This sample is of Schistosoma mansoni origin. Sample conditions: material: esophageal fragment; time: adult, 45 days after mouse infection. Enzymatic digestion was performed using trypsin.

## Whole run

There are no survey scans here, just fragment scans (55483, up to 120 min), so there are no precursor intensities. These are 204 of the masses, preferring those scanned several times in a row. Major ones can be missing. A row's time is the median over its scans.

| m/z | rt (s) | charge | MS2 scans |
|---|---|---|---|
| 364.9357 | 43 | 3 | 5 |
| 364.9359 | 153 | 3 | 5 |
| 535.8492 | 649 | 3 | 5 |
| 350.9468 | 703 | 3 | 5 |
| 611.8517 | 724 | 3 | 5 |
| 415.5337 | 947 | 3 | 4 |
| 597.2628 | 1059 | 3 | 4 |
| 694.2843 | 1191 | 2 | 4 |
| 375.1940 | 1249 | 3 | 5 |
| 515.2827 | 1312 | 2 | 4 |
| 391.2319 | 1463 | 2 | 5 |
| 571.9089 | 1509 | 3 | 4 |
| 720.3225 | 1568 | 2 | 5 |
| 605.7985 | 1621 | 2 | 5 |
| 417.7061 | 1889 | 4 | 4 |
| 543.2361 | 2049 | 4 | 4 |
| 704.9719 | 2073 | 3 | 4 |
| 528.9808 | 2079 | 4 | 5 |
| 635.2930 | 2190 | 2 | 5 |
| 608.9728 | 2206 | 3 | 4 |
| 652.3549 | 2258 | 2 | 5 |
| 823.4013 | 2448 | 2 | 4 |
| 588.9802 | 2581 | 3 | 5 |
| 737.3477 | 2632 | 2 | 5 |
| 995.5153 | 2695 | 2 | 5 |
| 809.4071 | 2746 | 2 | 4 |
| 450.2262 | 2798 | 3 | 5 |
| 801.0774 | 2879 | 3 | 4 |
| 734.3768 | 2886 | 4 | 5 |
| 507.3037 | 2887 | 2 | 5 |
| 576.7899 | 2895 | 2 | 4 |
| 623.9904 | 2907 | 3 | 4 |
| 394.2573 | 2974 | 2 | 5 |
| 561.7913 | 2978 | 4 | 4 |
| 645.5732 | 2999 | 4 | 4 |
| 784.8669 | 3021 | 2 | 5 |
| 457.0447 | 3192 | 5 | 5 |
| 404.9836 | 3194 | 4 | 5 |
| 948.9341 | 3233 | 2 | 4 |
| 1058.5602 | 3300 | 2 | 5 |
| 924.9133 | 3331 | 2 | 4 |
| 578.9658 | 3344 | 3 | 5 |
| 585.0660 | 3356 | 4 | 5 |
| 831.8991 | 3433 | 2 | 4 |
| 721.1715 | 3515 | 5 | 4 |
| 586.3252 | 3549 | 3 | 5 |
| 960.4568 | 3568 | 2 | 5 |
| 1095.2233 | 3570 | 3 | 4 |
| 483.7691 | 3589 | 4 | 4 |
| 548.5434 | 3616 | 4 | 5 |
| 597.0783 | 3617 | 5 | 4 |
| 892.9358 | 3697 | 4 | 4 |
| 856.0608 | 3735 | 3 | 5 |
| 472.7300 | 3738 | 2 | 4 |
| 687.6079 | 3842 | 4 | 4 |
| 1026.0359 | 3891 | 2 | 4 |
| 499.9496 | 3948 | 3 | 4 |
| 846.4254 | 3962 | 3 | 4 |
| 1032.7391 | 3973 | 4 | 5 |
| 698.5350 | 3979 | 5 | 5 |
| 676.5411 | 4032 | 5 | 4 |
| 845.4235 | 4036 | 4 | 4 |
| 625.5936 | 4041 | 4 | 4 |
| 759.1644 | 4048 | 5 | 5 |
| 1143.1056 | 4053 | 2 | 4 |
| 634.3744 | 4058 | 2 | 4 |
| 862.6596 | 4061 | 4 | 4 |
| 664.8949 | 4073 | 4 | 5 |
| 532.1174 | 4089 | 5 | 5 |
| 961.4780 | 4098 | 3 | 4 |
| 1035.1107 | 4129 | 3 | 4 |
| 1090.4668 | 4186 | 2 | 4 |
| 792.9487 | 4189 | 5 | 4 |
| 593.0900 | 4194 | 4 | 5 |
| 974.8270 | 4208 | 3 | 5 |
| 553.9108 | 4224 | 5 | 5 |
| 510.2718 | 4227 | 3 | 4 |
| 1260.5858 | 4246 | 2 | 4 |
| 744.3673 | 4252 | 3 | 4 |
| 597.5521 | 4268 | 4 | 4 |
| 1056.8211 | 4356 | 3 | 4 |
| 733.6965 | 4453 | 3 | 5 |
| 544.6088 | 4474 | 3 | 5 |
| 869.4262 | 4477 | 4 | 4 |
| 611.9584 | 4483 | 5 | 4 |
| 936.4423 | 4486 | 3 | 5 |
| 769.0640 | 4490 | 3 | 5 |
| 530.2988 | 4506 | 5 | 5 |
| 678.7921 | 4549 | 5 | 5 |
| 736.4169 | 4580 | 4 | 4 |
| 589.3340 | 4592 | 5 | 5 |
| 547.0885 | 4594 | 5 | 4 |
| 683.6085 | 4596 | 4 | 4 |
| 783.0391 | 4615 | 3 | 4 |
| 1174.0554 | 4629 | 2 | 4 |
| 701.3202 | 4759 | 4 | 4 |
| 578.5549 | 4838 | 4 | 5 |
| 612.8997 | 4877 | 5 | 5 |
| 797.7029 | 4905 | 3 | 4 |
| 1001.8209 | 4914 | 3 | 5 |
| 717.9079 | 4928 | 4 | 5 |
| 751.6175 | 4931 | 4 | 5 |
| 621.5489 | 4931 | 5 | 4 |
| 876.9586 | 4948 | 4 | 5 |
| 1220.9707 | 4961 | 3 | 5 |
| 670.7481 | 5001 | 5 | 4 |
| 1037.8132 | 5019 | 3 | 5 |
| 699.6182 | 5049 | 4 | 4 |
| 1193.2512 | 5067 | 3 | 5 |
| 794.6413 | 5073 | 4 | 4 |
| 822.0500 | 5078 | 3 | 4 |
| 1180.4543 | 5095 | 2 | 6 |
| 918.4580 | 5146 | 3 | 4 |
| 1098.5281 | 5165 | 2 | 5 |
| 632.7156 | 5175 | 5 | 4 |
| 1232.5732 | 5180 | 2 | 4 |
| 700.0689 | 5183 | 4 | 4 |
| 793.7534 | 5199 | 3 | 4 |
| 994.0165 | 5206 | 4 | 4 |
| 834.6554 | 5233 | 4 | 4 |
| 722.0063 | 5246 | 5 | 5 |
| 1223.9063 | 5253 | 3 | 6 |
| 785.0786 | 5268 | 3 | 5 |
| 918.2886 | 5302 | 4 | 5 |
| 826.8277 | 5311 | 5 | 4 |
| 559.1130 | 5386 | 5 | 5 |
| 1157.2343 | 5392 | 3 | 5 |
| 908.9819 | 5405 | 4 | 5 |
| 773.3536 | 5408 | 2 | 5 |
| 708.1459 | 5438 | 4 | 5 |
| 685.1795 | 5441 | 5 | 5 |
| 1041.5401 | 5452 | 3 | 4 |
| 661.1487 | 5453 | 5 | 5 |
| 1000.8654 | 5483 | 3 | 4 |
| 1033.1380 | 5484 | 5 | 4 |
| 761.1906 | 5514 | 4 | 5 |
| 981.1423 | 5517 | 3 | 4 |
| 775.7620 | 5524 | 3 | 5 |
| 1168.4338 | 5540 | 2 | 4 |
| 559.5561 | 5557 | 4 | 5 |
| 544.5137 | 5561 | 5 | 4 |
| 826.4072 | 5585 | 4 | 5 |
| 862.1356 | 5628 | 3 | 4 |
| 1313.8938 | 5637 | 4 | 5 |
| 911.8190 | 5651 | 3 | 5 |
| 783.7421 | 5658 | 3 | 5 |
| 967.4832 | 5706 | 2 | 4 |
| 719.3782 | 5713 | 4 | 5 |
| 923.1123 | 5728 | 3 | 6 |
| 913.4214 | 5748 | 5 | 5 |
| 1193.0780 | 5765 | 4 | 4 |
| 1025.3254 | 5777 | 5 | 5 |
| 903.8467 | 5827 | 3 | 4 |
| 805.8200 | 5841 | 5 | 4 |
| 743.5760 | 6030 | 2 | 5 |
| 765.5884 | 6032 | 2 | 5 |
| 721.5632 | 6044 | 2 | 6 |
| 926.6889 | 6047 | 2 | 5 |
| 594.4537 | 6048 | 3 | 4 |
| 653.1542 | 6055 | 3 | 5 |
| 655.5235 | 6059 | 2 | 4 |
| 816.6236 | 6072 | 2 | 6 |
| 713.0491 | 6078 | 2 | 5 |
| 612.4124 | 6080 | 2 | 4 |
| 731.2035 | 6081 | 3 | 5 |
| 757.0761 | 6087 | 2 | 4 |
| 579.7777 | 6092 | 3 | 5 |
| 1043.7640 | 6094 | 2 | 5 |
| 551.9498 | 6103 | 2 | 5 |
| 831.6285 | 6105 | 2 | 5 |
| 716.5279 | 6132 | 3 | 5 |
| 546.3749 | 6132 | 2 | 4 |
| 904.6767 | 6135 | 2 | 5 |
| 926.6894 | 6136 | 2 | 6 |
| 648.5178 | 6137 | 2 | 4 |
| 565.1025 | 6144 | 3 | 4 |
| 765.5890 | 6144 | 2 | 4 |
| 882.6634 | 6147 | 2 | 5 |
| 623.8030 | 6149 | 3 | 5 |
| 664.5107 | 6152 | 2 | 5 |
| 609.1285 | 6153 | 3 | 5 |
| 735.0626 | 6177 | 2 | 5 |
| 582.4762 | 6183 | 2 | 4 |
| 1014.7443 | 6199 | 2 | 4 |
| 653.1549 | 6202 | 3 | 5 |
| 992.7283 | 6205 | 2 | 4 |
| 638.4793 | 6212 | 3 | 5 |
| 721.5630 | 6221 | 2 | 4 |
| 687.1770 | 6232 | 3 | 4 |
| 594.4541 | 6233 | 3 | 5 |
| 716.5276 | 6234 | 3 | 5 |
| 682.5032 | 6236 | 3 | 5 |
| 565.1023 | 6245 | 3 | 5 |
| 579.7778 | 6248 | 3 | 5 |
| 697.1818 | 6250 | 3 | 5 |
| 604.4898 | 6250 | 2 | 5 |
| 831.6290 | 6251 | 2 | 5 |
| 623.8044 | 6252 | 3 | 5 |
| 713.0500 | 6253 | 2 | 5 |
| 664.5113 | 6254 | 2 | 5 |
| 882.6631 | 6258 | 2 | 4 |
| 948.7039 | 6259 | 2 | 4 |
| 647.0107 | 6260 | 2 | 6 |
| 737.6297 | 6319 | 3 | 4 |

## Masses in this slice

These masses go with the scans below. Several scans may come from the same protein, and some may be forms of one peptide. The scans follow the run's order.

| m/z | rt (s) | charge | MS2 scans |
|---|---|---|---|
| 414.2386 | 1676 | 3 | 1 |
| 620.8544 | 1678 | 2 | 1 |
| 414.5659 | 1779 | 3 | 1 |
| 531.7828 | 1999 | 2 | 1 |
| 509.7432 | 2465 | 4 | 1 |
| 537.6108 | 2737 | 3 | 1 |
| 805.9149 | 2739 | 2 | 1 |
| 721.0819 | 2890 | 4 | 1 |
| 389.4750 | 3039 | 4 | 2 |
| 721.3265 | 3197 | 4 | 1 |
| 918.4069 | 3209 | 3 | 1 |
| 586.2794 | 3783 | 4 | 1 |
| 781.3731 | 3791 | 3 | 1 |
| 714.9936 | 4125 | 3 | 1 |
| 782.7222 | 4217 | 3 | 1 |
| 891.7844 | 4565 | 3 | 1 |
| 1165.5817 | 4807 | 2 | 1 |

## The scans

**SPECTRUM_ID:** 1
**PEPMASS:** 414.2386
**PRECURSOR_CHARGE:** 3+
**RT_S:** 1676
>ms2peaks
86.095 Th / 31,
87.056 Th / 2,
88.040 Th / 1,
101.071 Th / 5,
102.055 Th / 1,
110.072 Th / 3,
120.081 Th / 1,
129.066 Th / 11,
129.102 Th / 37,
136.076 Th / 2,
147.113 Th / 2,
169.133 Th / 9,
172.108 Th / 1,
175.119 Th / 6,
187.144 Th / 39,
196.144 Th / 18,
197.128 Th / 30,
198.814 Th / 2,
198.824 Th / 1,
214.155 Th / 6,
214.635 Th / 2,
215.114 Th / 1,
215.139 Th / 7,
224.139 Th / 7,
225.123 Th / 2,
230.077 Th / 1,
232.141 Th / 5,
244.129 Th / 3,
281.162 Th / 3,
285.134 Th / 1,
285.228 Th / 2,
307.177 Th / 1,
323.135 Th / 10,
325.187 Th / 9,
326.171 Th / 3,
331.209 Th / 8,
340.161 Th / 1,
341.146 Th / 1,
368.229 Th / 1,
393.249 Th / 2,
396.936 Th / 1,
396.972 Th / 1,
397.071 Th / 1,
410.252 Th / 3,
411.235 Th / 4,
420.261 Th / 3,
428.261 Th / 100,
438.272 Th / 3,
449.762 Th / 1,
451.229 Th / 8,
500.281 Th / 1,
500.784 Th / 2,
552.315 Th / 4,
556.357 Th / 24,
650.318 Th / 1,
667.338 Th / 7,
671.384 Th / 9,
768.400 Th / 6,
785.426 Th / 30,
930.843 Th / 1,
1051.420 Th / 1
Peak assignments:
428.261	y4+
187.144	int(IT-CO)
86.095	imm L/I
785.426	y7+
197.128	int(PV)
556.357	y5+
325.187	b3-H2O+
169.133	int(PV-CO)
671.384	y6+
331.209	y3+
667.338	b6-H2O+
224.139	b2-H2O+
215.139	int(IT)
175.119	y1+
768.400	y7-NH3+
214.155	a2+
101.071	a1+
232.141	y2+
411.235	y4-NH3+
552.315	b5-H2O+
438.272	b4-H2O+
326.171	b3-NH3+
410.252	y4-H2O+
244.129	int(DK)
214.635	y4++
225.123	b2-NH3+
87.056	imm N
215.114	y2-NH3+
230.077	int(ND)
449.762	y8++
500.281	y9++
88.040	imm D
Peptide call: QITINDKPVGR
ID confidence: firm
Source protein: Thioredoxin peroxidase (TPx-1, O97161)

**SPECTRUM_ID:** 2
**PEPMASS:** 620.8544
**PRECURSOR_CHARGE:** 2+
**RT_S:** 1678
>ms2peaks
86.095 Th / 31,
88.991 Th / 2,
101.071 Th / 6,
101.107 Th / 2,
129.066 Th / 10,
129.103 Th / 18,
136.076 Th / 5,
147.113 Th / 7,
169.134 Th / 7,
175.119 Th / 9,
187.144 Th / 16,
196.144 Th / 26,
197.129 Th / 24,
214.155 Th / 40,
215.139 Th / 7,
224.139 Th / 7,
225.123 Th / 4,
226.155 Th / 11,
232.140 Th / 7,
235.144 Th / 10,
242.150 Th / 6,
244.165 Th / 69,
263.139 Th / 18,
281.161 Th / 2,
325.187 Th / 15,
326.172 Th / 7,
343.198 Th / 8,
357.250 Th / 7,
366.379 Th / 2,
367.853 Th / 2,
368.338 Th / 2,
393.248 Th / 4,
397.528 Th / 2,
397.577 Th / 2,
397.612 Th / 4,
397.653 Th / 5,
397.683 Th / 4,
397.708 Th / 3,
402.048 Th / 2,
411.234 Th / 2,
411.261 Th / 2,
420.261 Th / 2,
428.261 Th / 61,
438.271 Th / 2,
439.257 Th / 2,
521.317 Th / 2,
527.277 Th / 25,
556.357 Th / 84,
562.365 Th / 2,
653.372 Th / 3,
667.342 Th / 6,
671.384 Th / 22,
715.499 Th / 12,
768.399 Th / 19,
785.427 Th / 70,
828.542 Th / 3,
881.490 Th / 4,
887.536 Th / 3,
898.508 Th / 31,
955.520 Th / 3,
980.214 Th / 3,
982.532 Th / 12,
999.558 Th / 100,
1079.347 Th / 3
Same neutral mass as scan 1, at another charge and at about the same time. The peaks in common include scan 1's y1+, y2+, y4+, y5+, y6+ and y7+.
Peak assignments:
999.558	y9+
556.357	y5+
785.427	y7+
428.261	y4+
214.155	a2+
86.095	imm L/I
898.508	y8+
197.129	int(PV)
671.384	y6+
768.399	y7-NH3+
187.144	int(IT-CO)
325.187	b3-H2O+
982.532	y9-NH3+
226.155	int(KP)
175.119	y1+
343.198	b3+
326.172	b3-NH3+
169.134	int(PV-CO)
215.139	int(IT)
224.139	b2-H2O+
232.140	y2+
667.342	b6-H2O+
242.150	b2+
101.071	a1+
225.123	b2-NH3+
881.490	y8-NH3+
653.372	y6-H2O+
411.234	y4-NH3+
438.271	b4-H2O+
439.257	b4-NH3+
101.107	imm K
Peptide call: QITINDKPVGR
ID confidence: firm
Source protein: Thioredoxin peroxidase (TPx-1, O97161)

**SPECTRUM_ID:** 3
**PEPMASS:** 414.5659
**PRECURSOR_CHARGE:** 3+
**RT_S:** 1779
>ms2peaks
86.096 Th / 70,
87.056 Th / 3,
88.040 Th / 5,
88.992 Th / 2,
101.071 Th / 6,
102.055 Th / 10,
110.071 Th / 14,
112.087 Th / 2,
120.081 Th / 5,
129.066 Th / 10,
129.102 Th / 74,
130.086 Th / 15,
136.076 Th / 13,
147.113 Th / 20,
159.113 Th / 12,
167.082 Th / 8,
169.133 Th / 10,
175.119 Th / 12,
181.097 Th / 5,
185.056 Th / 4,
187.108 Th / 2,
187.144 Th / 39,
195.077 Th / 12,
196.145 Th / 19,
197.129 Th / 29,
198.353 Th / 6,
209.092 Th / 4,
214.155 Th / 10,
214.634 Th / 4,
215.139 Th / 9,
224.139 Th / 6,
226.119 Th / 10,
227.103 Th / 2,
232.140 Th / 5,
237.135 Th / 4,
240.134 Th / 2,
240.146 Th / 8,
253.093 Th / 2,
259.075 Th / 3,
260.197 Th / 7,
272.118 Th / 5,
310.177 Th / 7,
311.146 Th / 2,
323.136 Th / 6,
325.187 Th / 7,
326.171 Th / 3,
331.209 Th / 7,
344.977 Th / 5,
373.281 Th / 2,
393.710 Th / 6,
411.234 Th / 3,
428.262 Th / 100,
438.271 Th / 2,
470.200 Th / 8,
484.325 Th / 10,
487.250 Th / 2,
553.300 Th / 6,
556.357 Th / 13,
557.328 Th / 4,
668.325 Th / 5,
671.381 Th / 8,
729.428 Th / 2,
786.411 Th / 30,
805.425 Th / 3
Compared with scan 2, the neutral mass is about 0.98 Da heavier. Recurring here: that scan's y1+, y2+, y4+, y5+ and y6+. Moved by the same mass: that scan's y7+ to 786.411.
Peak assignments:
428.262	y4+
86.096	imm L/I
187.144	int(IT-CO)
786.411	y7+
197.129	int(PV)
556.357	y5+
175.119	y1+
169.133	int(PV-CO)
214.155	a2+
215.139	int(IT)
671.381	y6+
331.209	y3+
325.187	b3-H2O+
101.071	a1+
224.139	b2-H2O+
553.300	b5-H2O+
393.710	y7++
668.325	b6-H2O+
232.140	y2+
88.040	imm D
214.634	y4++
326.171	b3-NH3+
411.234	y4-NH3+
438.271	b4-H2O+
112.087	imm R-NH3
Peptide call: QITIN[Deamidated]DKPVGR
ID confidence: firm
Source protein: Thioredoxin peroxidase (TPx-1, O97161)

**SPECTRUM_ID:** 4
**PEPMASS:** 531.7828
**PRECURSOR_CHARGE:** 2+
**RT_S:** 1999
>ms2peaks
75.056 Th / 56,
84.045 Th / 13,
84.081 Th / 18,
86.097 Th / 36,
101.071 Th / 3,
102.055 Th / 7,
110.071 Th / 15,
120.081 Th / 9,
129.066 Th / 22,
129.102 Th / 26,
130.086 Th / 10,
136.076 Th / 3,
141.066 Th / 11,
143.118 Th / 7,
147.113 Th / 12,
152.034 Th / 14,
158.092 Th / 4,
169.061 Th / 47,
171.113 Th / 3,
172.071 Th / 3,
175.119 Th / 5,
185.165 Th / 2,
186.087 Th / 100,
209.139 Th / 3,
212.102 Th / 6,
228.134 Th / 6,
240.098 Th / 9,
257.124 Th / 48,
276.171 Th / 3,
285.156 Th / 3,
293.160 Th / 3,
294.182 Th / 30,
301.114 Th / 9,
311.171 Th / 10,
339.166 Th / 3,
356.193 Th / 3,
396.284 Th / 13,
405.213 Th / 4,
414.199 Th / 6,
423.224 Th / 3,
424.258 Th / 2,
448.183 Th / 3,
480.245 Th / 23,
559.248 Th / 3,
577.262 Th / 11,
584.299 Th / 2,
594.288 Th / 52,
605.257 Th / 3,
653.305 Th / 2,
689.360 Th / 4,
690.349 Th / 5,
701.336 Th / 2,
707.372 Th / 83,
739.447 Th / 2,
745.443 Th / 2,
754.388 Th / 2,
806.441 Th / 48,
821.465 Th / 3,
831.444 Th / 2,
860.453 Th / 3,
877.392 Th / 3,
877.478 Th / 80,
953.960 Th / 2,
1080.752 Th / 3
Peak assignments:
186.087	b2+
707.372	y6+
877.478	y8+
594.288	y5+
806.441	y7+
257.124	b3+
169.061	b2-NH3+
86.097	imm L/I
294.182	y2+
129.102	y1-H2O+
480.245	y4+
84.081	imm K-NH3
84.045	imm E-H2O
147.113	y1+
577.262	y5-NH3+
130.086	y1-NH3+
120.081	imm F
240.098	b3-NH3+
301.114	int(NGE)
143.118	int(AV-CO)
102.055	imm E
414.199	int(INGE)
228.134	int(IN)
690.349	y6-NH3+
158.092	a2+
405.213	y3-H2O+
689.360	y6-H2O+
172.071	int(NG)
339.166	b4-NH3+
171.113	int(AV)
356.193	b4+
423.224	y3+
285.156	int(ING)
276.171	y2-H2O+
101.071	imm Q
448.183	int(NGEF)
860.453	y8-NH3+
Peptide call: GQAVINGEFK
ID confidence: firm
Source protein: Thioredoxin peroxidase (TPx-1, O97161)

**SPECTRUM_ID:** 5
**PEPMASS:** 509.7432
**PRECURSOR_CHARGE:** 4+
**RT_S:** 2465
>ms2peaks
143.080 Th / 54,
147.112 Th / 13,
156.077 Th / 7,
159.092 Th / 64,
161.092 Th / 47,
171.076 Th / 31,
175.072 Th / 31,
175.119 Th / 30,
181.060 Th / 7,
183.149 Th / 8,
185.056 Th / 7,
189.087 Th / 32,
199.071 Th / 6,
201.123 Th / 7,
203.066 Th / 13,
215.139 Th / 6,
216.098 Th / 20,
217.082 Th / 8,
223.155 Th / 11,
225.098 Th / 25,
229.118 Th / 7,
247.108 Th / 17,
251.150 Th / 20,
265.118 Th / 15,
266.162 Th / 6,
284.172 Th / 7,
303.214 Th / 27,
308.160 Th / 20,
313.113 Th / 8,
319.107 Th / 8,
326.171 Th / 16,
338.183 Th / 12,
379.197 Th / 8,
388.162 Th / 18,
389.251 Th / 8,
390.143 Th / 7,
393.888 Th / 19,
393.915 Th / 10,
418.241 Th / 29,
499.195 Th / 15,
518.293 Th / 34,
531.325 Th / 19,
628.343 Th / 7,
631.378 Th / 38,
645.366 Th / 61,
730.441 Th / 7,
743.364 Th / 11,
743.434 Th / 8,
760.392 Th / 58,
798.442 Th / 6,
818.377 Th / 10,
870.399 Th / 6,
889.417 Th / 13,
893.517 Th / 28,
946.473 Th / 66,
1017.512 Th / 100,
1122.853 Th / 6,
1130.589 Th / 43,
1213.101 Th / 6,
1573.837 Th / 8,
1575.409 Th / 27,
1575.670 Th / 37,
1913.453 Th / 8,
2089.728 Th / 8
Peak assignments:
1017.512	y8+
946.473	y7+
159.092	imm W
645.366	y5+
760.392	y6+
161.092	a2+
1130.589	y9+
189.087	b2+
171.076	b2-H2O+
175.072	int(DS-CO)
418.241	y3+
303.214	y2+
225.098	int(SH)
216.098	int(SQ)
251.150	int(HL)
531.325	y4+
388.162	int(YSH)
203.066	int(DS)
147.112	y1+
338.183	int(SHL)
223.155	int(HL-CO)
743.364	y6-NH3+
217.082	int(TD)
185.056	int(DS-H2O)
229.118	int(LD)
201.123	int(LD-CO)
628.343	y5-NH3+
199.071	int(TD-H2O)
266.162	y4++
Peptide call: STDSQYSHLAWDNLDRK
ID confidence: firm
Source protein: Thioredoxin peroxidase (TPx-1, O97161)

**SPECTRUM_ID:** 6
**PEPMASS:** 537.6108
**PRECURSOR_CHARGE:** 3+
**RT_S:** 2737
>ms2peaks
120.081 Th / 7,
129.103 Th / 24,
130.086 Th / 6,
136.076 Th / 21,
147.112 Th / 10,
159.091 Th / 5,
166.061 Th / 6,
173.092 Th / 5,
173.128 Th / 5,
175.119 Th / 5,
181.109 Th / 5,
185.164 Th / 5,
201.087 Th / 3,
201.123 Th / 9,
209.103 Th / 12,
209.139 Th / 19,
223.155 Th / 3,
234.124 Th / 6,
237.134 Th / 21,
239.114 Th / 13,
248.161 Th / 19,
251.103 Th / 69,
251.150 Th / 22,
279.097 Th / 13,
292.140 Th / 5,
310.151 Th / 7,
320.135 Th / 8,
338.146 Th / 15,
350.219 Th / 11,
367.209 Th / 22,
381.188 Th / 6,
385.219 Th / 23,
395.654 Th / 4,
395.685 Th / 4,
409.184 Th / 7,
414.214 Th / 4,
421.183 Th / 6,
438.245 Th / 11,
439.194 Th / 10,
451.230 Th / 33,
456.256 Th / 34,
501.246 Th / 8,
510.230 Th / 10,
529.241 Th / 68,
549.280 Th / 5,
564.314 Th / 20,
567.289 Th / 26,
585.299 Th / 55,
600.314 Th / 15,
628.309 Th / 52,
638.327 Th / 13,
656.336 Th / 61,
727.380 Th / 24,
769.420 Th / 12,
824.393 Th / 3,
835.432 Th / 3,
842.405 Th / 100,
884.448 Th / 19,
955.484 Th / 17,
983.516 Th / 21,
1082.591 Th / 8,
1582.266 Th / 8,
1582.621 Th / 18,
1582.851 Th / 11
Peak assignments:
842.405	b7+
251.103	a2+
529.241	b4+
656.336	y6+
585.299	y5+
628.309	b5+
456.256	y4+
451.230	int(HVVD)
567.289	y5-H2O+
727.380	b6+
129.103	y1-H2O+
385.219	y3+
251.150	int(IH)
367.209	y3-H2O+
237.134	int(HV)
983.516	y9+
136.076	imm Y
248.161	y2+
884.448	y8+
209.139	int(HV-CO)
955.484	b8+
600.314	a5+
338.146	int(EAH)
638.327	y6-H2O+
279.097	b2+
239.114	int(HT)
769.420	y7+
209.103	int(AH)
438.245	y4-H2O+
350.219	int(IHV)
147.112	y1+
439.194	int(EAHT)
501.246	a4+
1082.591	y10+
320.135	int(EAH-H2O)
409.184	int(AEAH)
310.151	int(AHT)
130.086	y1-NH3+
181.109	int(AH-CO)
173.092	int(AE-CO)
292.140	int(AHT-H2O)
414.214	int(YIH)
201.087	int(AE)
223.155	int(IH-CO)
824.393	b7-H2O+
Peptide call: DYIHVVDLAEAHTK
ID confidence: firm
Source protein: UDP-glucose 4-epimerase (G4VEM1)

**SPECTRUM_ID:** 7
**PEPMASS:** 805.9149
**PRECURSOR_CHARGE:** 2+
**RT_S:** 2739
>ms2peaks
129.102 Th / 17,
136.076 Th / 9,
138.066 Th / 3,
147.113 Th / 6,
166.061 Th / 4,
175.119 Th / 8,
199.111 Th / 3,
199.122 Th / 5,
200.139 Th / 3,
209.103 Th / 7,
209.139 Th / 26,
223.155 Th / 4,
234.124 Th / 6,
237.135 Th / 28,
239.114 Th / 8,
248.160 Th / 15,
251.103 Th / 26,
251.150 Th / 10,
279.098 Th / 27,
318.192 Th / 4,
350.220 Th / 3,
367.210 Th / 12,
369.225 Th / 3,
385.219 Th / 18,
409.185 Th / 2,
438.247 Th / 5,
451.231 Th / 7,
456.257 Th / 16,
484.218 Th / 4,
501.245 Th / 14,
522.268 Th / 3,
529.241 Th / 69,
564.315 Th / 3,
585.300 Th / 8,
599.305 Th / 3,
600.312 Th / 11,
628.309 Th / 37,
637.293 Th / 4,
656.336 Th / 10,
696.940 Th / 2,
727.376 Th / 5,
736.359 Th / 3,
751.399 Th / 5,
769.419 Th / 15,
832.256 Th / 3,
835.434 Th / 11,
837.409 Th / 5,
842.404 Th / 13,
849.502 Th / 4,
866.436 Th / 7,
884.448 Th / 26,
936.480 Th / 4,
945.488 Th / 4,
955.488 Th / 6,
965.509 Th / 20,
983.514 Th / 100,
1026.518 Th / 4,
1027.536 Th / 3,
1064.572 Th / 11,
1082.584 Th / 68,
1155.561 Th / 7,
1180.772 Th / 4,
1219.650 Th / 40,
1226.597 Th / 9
The same neutral mass as scan 6, at another charge and at about the same time. The peaks in common include scan 6's y3+, y4+, y5+, y6+, y7+, y8+, y9+ and y10+.
Peak assignments:
983.514	y9+
529.241	b4+
1082.584	y10+
1219.650	y11+
628.309	b5+
237.135	int(HV)
279.098	b2+
251.103	a2+
209.139	int(HV-CO)
884.448	y8+
965.509	y9-H2O+
385.219	y3+
129.102	y1-H2O+
456.257	y4+
769.419	y7+
248.160	y2+
501.245	a4+
842.404	b7+
367.210	y3-H2O+
1064.572	y10-H2O+
600.312	a5+
251.150	int(IH)
656.336	y6+
136.076	imm Y
1226.597	b11+
585.300	y5+
239.114	int(HT)
451.231	int(HVVD)
1155.561	b10+
209.103	int(AH)
866.436	y8-H2O+
147.113	y1+
955.488	b8+
727.376	b6+
438.247	y4-H2O+
1026.518	b9+
223.155	int(IH-CO)
350.220	int(IHV)
409.185	int(AEAH)
Peptide call: DYIHVVDLAEAHTK
ID confidence: firm
Source protein: UDP-glucose 4-epimerase (G4VEM1)

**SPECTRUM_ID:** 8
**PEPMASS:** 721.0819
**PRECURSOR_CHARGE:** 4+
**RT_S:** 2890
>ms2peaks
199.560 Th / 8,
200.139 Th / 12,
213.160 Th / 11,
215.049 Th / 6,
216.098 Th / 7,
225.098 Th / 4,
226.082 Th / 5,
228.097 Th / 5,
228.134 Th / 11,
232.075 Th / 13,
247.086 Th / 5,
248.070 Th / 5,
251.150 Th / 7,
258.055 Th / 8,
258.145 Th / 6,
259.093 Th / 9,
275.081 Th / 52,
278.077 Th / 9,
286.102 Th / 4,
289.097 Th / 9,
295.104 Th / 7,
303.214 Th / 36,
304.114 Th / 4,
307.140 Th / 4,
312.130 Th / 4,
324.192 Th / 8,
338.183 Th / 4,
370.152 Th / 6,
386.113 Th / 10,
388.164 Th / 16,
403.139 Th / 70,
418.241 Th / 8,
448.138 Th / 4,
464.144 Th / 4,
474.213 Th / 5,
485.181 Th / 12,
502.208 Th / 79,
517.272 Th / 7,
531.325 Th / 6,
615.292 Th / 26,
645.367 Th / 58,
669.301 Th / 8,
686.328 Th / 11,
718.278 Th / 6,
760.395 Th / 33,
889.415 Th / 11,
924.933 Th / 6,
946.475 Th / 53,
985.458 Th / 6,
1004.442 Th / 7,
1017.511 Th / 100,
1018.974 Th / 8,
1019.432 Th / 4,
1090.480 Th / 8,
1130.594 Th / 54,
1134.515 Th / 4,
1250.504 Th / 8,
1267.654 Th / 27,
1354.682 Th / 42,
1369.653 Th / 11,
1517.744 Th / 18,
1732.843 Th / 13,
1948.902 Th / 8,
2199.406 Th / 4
Against scan 5, the neutral mass is about 845.35 Da heavier. Recurring here: that scan's y2+, y3+, y4+, y5+, y6+, y7+, y8+ and y9+.
Peak assignments:
1017.511	y8+
502.208	b4+
403.139	b3+
645.367	y5+
1130.594	y9+
946.475	y7+
275.081	b2+
1354.682	y11+
303.214	y2+
760.395	y6+
1267.654	y10+
615.292	b5+
1517.744	y12+
388.164	int(C[Carbamidomethyl]QV)
232.075	int(AC[Carbamidomethyl])
1732.843	y14+
200.139	int(QV-CO)
485.181	b4-NH3+
686.328	b6+
213.160	int(VI)
228.134	int(QV)
386.113	b3-NH3+
289.097	int(C[Carbamidomethyl]Q)
1948.902	y16+
418.241	y3+
258.055	b2-NH3+
669.301	b6-NH3+
251.150	int(HL)
216.098	int(SQ)
531.325	y4+
247.086	a2+
248.070	int(C[Carbamidomethyl]S)
474.213	a4+
304.114	int(STD)
225.098	int(SH)
464.144	int(C[Carbamidomethyl]STD)
286.102	int(STD-H2O)
338.183	int(SHL)
Peptide call: NC[Carbamidomethyl]QVIAC[Carbamidomethyl]STDSQYSHLAWDNLDRK
ID confidence: firm
Source protein: Thioredoxin peroxidase (TPx-1, O97161)

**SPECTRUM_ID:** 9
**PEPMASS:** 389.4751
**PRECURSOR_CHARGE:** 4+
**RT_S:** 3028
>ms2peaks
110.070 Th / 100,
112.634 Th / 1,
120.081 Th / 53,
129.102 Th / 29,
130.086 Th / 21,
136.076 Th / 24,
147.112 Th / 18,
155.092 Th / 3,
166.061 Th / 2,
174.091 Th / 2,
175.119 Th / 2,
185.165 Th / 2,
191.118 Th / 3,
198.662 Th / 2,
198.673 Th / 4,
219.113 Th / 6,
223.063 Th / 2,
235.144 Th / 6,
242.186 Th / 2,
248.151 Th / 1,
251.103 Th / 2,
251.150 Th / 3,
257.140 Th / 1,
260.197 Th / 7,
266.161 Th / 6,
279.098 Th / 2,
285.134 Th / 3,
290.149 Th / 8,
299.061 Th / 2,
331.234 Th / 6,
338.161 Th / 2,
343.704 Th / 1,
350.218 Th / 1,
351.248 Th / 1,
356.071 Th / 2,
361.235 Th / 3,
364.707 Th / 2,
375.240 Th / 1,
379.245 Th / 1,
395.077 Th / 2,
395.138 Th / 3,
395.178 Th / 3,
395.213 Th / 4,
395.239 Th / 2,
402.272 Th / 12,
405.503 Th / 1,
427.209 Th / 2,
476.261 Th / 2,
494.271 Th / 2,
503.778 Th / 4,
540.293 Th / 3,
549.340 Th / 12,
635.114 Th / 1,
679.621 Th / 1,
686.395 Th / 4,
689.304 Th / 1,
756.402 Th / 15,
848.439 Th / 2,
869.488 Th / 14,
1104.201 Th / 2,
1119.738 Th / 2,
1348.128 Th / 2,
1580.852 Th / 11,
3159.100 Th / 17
Peak assignments:
110.070	imm H
120.081	imm F
129.102	y1-H2O+
136.076	imm Y
130.086	y1-NH3+
147.112	y1+
756.402	b6+
869.488	b7+
402.272	y4+
549.340	y5+
290.149	int(FAA)
260.197	y2+
219.113	int(FA)
331.234	y3+
266.161	b2+
503.778	b8++
686.395	y6+
191.118	int(FA-CO)
285.134	int(HF)
361.235	b3-H2O+
251.150	int(IH)
476.261	b4-H2O+
494.271	b4+
279.098	int(DY)
251.103	int(DY-CO)
427.209	int(HFAA)
242.186	y2-H2O+
257.140	int(HF-CO)
379.245	b3+
343.704	y6++
351.248	a3+
248.151	b2-H2O+
350.218	int(VIH)
Peptide call: HKIDYVIHFAALK
ID confidence: firm
Source protein: UDP-glucose 4-epimerase (G4VEM1)

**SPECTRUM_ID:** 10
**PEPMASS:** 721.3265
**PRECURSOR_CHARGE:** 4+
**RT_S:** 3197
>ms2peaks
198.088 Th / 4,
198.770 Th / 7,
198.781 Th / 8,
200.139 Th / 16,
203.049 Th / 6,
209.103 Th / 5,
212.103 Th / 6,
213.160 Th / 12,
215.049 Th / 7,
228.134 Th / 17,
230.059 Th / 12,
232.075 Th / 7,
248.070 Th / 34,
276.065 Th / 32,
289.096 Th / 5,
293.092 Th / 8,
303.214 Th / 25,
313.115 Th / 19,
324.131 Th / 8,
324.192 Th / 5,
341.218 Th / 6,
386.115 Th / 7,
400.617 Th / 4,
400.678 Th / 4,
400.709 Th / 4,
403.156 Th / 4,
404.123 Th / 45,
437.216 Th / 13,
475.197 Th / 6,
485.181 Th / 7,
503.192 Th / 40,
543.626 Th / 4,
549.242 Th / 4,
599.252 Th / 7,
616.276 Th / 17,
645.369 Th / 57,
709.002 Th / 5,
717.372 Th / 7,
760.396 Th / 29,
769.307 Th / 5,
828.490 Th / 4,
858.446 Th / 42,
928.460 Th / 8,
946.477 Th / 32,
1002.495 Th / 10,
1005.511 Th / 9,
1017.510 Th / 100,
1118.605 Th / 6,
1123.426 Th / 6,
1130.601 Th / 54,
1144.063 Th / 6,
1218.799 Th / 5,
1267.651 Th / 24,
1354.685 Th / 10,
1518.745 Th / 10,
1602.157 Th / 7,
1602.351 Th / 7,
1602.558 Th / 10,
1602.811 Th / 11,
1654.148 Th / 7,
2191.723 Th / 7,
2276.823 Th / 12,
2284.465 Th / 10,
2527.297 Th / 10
Against scan 8, this peptide measures about 0.98 Da heavier. Recurring here: scan 8's y2+, y5+, y6+, y7+, y8+, y9+, y10+ and y11+. Shifted by that mass: that scan's b2+ to 276.065, b3+ to 404.123, b4+ to 503.192, b5+ to 616.276.
Peak assignments:
1017.510	y8+
645.369	y5+
1130.601	y9+
404.123	b3+
503.192	b4+
248.070	a2+
946.477	y7+
276.065	b2+
760.396	y6+
303.214	y2+
1267.651	y10+
228.134	int(QV)
616.276	b5+
200.139	int(QV-CO)
213.160	int(VI)
1354.685	y11+
928.460	y7-H2O+
599.252	b5-NH3+
485.181	b4-H2O+
232.075	int(AC[Carbamidomethyl])
386.115	b3-H2O+
341.218	int(QVI)
475.197	a4+
289.096	int(C[Carbamidomethyl]Q)
Peptide call: N[Deamidated]C[Carbamidomethyl]QVIAC[Carbamidomethyl]STDSQYSHLAWDNLDRK
ID confidence: firm
Source protein: Thioredoxin peroxidase (TPx-1, O97161)

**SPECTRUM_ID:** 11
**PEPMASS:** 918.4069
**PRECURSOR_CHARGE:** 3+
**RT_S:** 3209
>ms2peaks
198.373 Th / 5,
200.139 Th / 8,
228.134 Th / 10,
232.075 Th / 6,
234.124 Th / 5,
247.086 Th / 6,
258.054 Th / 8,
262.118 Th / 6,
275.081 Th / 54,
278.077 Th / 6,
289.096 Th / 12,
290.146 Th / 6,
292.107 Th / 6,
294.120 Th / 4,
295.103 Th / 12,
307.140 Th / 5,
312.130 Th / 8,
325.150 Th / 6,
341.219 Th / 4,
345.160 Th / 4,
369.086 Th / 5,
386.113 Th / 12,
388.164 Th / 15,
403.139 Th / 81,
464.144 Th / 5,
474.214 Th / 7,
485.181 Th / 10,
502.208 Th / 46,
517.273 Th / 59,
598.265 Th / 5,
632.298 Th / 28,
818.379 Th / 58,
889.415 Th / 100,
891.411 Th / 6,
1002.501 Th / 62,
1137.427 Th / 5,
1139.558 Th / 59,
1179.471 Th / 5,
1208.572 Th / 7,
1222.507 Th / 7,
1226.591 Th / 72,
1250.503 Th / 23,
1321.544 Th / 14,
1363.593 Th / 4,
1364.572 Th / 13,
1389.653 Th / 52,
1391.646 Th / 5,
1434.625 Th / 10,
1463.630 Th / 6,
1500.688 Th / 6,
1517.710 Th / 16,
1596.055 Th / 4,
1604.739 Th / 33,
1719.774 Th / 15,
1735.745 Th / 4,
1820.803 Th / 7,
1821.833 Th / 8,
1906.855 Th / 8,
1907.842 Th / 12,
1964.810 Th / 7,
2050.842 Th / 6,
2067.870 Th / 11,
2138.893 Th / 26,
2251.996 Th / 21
Against scan 8, the neutral mass is about 128.10 Da lighter. Recurring here: that scan's b2+, b3+ and b4+. Moved by the same mass: scan 8's y3+ to 290.146 (y2+ here), y5+ to 517.273 (y4+ here), y6+ to 632.298 (y5+ here), y7+ to 818.379 (y6+ here), y8+ to 889.415 (y7+ here).
Peak assignments:
889.415	y7+
403.139	b3+
1226.591	y10+
1002.501	y8+
1139.558	y9+
517.273	y4+
818.379	y6+
275.081	b2+
1389.653	y11+
502.208	b4+
1604.739	y13+
632.298	y5+
2251.996	y19+
1517.710	y12+
388.164	int(C[Carbamidomethyl]QV)
1719.774	y14+
1907.842	y16+
386.113	b3-NH3+
289.096	int(C[Carbamidomethyl]Q)
2067.870	y17+
485.181	b4-NH3+
228.134	int(QV)
258.054	b2-NH3+
200.139	int(QV-CO)
474.214	a4+
1208.572	y10-H2O+
1820.803	y15+
1500.688	y12-NH3+
247.086	a2+
2050.842	y17-NH3+
290.146	y2+
232.075	int(AC[Carbamidomethyl])
598.265	b5-NH3+
464.144	int(C[Carbamidomethyl]STD)
345.160	int(IAC[Carbamidomethyl])
341.219	int(QVI)
Peptide call: NC[Carbamidomethyl]QVIAC[Carbamidomethyl]STDSQYSHLAWDNLDR
ID confidence: firm
Source protein: Thioredoxin peroxidase (TPx-1, O97161)

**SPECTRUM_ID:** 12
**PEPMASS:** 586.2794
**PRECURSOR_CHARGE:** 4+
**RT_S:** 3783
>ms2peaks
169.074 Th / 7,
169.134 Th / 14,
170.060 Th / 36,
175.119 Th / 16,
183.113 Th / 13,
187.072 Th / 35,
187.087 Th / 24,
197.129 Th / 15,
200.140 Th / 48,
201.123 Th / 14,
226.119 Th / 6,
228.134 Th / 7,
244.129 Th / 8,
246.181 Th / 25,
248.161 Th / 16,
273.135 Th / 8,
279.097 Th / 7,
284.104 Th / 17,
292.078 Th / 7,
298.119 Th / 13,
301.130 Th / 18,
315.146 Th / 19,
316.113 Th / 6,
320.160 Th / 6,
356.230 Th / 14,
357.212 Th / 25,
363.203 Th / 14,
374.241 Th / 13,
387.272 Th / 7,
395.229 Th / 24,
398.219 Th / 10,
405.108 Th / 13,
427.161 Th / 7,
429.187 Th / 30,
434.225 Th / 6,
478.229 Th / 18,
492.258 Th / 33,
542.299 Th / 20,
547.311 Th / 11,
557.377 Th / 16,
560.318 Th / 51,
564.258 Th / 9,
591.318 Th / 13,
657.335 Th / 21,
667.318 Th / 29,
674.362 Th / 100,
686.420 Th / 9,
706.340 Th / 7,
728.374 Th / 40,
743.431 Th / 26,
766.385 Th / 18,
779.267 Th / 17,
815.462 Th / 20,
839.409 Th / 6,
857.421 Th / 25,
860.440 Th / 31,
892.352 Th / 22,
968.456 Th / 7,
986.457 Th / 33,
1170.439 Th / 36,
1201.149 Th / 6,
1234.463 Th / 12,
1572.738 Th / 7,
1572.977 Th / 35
Peak assignments:
674.362	y5+
560.318	y4+
200.140	b2+
860.440	y6+
429.187	int(NWQ)
357.212	y3-NH3+
246.181	y2+
657.335	y5-NH3+
478.229	b4+
356.230	y3-H2O+
363.203	b3+
405.108	int(C[Carbamidomethyl]ED)
374.241	y3+
183.113	b2-NH3+
591.318	b5+
706.340	b6+
Peptide call: AKYDIDKMC[Carbamidomethyl]EDLWNWQVK
ID confidence: firm
Source protein: UDP-glucose 4-epimerase (G4VEM1)
Probably co-isolated: DAEEWFFTK [z=2] - b2+ 187.072, y2+ 248.161, b3+ 316.113, y3+ 395.229, y4+ 542.299, y5+ 728.374, y6+ 857.421, y7+ 986.457

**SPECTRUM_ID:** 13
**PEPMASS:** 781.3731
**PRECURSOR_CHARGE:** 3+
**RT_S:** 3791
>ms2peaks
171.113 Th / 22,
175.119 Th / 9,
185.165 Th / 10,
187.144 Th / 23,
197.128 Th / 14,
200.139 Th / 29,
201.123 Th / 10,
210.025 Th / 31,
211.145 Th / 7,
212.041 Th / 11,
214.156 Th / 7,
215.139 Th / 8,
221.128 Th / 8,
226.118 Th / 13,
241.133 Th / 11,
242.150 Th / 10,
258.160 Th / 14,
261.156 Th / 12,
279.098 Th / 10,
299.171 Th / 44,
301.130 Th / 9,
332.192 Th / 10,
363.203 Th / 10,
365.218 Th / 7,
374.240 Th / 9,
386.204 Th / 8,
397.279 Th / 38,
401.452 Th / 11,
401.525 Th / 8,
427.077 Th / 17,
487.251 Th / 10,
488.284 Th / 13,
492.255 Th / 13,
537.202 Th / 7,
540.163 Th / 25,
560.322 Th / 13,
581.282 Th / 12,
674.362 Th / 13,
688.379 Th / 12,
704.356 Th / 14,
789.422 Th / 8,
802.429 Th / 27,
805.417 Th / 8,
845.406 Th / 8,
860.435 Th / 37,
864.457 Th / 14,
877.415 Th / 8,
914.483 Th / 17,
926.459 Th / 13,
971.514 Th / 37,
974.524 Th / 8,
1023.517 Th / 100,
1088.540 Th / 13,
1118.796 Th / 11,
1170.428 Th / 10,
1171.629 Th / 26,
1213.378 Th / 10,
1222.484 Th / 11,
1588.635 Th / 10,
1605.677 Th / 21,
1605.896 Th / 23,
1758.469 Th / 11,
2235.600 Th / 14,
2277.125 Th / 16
The same neutral mass as scan 12, at another charge and at about the same time. The peaks in common include that scan's b2+, b3+, y3+, y4+, y5+ and y6+.
Peak assignments:
860.435	y6+
200.139	b2+
674.362	y5+
560.322	y4+
363.203	b3+
374.240	y3+
Peptide call: AKYDIDKMC[Carbamidomethyl]EDLWNWQVK
ID confidence: good
Source protein: UDP-glucose 4-epimerase (G4VEM1)
Probably co-isolated: GIQISGSPFHFTVGPITDGVANK [z=3] - b2+ 171.113, y2+ 261.156, b3+ 299.171, y3+ 332.192, y5+ 488.284, y7+ 704.356, y10+ 971.514, y12+ 1171.629

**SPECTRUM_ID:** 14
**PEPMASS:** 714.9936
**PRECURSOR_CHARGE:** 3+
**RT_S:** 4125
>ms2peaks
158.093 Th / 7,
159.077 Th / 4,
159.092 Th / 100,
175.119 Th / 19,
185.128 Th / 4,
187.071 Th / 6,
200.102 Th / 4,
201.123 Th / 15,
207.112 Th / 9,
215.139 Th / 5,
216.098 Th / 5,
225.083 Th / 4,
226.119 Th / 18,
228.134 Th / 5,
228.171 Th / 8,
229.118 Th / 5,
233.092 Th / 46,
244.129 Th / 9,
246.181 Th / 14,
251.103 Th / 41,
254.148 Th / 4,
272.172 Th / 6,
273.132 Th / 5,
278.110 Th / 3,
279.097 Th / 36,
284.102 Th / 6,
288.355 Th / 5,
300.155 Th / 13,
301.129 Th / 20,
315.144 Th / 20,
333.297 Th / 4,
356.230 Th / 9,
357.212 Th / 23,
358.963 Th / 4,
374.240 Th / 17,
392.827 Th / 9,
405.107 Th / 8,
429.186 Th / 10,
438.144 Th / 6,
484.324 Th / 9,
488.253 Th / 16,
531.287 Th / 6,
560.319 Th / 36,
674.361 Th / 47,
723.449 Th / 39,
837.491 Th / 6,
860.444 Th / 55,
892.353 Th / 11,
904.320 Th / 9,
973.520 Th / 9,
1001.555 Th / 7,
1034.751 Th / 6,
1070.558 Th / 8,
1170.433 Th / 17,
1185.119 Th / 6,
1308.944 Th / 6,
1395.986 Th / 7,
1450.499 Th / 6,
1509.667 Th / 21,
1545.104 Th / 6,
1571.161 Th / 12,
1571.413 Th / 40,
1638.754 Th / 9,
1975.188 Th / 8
Against scan 12, the neutral mass is about 199.13 Da lighter. Shared peaks include scan 12's y2+, y3+, y4+, y5+ and y6+. Shifted by that mass: scan 12's b4+ to 279.097 (b2+ here).
Peak assignments:
159.092	imm W
860.444	y6+
674.361	y5+
251.103	a2+
560.319	y4+
279.097	b2+
357.212	y3-NH3+
315.144	int(WQ)
301.129	int(WN)
1170.433	b9+
374.240	y3+
488.253	int(IDKM)
201.123	int(DI-CO)
246.181	y2+
429.186	int(NWQ)
973.520	y7+
356.230	y3-H2O+
244.129	int(DK)
228.171	y2-H2O+
405.107	int(C[Carbamidomethyl]ED)
228.134	int(QV)
229.118	int(DI)
273.132	int(WN-CO)
Peptide call: YDIDKMC[Carbamidomethyl]EDLWNWQVK
ID confidence: good
Source protein: UDP-glucose 4-epimerase (G4VEM1)

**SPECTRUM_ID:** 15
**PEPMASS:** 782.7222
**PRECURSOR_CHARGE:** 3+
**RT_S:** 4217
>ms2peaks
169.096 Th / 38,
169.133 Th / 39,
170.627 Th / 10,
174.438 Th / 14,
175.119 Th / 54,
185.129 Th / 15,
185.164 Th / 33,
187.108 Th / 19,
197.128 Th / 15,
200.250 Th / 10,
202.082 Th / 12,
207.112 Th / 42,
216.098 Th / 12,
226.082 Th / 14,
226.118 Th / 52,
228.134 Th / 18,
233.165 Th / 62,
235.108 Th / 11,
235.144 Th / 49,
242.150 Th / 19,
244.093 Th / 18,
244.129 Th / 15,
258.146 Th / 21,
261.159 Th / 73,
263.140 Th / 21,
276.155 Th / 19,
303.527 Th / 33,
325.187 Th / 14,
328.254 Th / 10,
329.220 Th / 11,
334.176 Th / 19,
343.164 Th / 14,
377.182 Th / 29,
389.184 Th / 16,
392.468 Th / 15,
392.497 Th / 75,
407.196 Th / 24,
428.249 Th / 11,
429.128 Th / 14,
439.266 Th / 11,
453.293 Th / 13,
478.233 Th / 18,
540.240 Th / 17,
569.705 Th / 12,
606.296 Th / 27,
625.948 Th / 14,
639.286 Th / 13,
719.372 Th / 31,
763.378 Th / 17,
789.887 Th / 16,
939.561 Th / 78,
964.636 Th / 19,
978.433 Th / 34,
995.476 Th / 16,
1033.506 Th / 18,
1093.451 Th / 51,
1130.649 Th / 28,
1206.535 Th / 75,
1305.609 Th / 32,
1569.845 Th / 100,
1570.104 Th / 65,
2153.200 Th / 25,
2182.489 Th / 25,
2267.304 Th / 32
Peak assignments:
235.144	a2+
719.372	y6+
377.182	b3+
606.296	y5+
407.196	y3+
258.146	y2-H2O+
263.140	b2+
276.155	y2+
478.233	y4+
1033.506	y19-H2O++
389.184	y3-H2O+
Peptide call: VYNLGTGQGYSVLQM[Oxidation]IQAMEK
ID confidence: good
Source protein: UDP-glucose 4-epimerase (G4VEM1)

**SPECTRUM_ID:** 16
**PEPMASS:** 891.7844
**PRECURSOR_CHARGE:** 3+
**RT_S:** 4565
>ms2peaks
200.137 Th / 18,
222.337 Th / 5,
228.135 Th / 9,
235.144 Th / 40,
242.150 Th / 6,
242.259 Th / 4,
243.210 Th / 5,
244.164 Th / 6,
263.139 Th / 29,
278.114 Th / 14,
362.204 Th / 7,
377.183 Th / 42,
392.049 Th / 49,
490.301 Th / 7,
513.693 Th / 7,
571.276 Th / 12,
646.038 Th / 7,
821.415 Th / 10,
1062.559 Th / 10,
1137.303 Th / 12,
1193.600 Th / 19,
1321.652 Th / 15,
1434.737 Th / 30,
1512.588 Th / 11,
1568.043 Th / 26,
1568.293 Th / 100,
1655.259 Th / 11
Peak assignments:
377.183	b3+
235.144	a2+
1434.737	y13+
263.139	b2+
1193.600	y11+
200.137	int(KA)
1321.652	y12+
278.114	int(YN)
821.415	y8+
1062.559	y10+
228.135	int(NL)
362.204	y4+
490.301	y5+
242.150	int(LQ)
Peptide call: VYNLGTGQGYSVLQMIQAMEKASGK
ID confidence: good
Source protein: UDP-glucose 4-epimerase (G4VEM1)

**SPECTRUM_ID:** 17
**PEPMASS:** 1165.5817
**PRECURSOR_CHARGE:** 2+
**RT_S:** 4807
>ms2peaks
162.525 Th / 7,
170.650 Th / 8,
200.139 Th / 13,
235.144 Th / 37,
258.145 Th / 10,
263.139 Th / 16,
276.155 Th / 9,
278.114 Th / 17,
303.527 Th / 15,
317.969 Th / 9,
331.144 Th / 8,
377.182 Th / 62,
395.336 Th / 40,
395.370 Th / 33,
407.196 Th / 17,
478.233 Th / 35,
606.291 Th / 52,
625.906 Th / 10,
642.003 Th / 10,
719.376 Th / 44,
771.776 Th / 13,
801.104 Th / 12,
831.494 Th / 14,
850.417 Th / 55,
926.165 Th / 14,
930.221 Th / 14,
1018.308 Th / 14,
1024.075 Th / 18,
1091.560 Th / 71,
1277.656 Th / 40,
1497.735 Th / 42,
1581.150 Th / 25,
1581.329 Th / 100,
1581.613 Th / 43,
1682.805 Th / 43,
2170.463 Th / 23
Compared with scan 15, the neutral mass is about 16.00 Da lighter. Shared peaks include that scan's b2+, b3+, y2+, y3+, y4+, y5+ and y6+.
Peak assignments:
1091.560	y9+
377.182	b3+
850.417	y7+
606.291	y5+
719.376	y6+
1497.735	y13+
1277.656	y11+
235.144	a2+
478.233	y4+
278.114	int(YN)
407.196	y3+
263.139	b2+
258.145	y2-H2O+
276.155	y2+
331.144	int(QAM)
Peptide call: VYNLGTGQGYSVLQMIQAMEK
ID confidence: firm
Source protein: UDP-glucose 4-epimerase (G4VEM1)

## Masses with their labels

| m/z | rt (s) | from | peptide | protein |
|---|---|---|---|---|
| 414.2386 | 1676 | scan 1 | QITINDKPVGR | TPx-1 |
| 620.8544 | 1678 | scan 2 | QITINDKPVGR | TPx-1 |
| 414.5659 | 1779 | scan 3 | QITIN[Deamidated]DKPVGR | TPx-1 |
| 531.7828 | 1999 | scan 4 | GQAVINGEFK | TPx-1 |
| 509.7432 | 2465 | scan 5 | STDSQYSHLAWDNLDRK | TPx-1 |
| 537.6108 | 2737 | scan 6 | DYIHVVDLAEAHTK | UDP-glucose 4-epimerase (G4VEM1) |
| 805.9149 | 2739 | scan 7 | DYIHVVDLAEAHTK | UDP-glucose 4-epimerase (G4VEM1) |
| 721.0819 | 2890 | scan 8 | NC[Carbamidomethyl]QVIAC[Carbamidomethyl]STDSQYSHLAWDNLDRK | TPx-1 |
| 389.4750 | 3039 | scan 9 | HKIDYVIHFAALK | UDP-glucose 4-epimerase (G4VEM1) |
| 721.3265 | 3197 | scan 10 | N[Deamidated]C[Carbamidomethyl]QVIAC[Carbamidomethyl]STDSQYSHLAWDNLDRK | TPx-1 |
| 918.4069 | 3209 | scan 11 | NC[Carbamidomethyl]QVIAC[Carbamidomethyl]STDSQYSHLAWDNLDR | TPx-1 |
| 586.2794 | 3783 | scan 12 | AKYDIDKMC[Carbamidomethyl]EDLWNWQVK | UDP-glucose 4-epimerase (G4VEM1) |
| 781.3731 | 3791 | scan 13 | AKYDIDKMC[Carbamidomethyl]EDLWNWQVK | UDP-glucose 4-epimerase (G4VEM1) |
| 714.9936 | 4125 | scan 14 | YDIDKMC[Carbamidomethyl]EDLWNWQVK | UDP-glucose 4-epimerase (G4VEM1) |
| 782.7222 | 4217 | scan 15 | VYNLGTGQGYSVLQM[Oxidation]IQAMEK | UDP-glucose 4-epimerase (G4VEM1) |
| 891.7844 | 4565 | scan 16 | VYNLGTGQGYSVLQMIQAMEKASGK | UDP-glucose 4-epimerase (G4VEM1) |
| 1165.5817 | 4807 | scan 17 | VYNLGTGQGYSVLQMIQAMEK | UDP-glucose 4-epimerase (G4VEM1) |

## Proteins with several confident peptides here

- Scans 1, 2, 3, 4, 5, 8, 10 and 11: 5 peptides of Thioredoxin peroxidase (TPx-1, O97161). These scans cover residues 14-23, 66-89 and 137-147 of its 185 residues.
- Scans 6, 7, 9, 12, 13, 14, 15, 16 and 17: 6 peptides of UDP-glucose 4-epimerase (G4VEM1). These scans cover residues 78-90, 238-251, 264-288 and 320-337 of its 350 residues.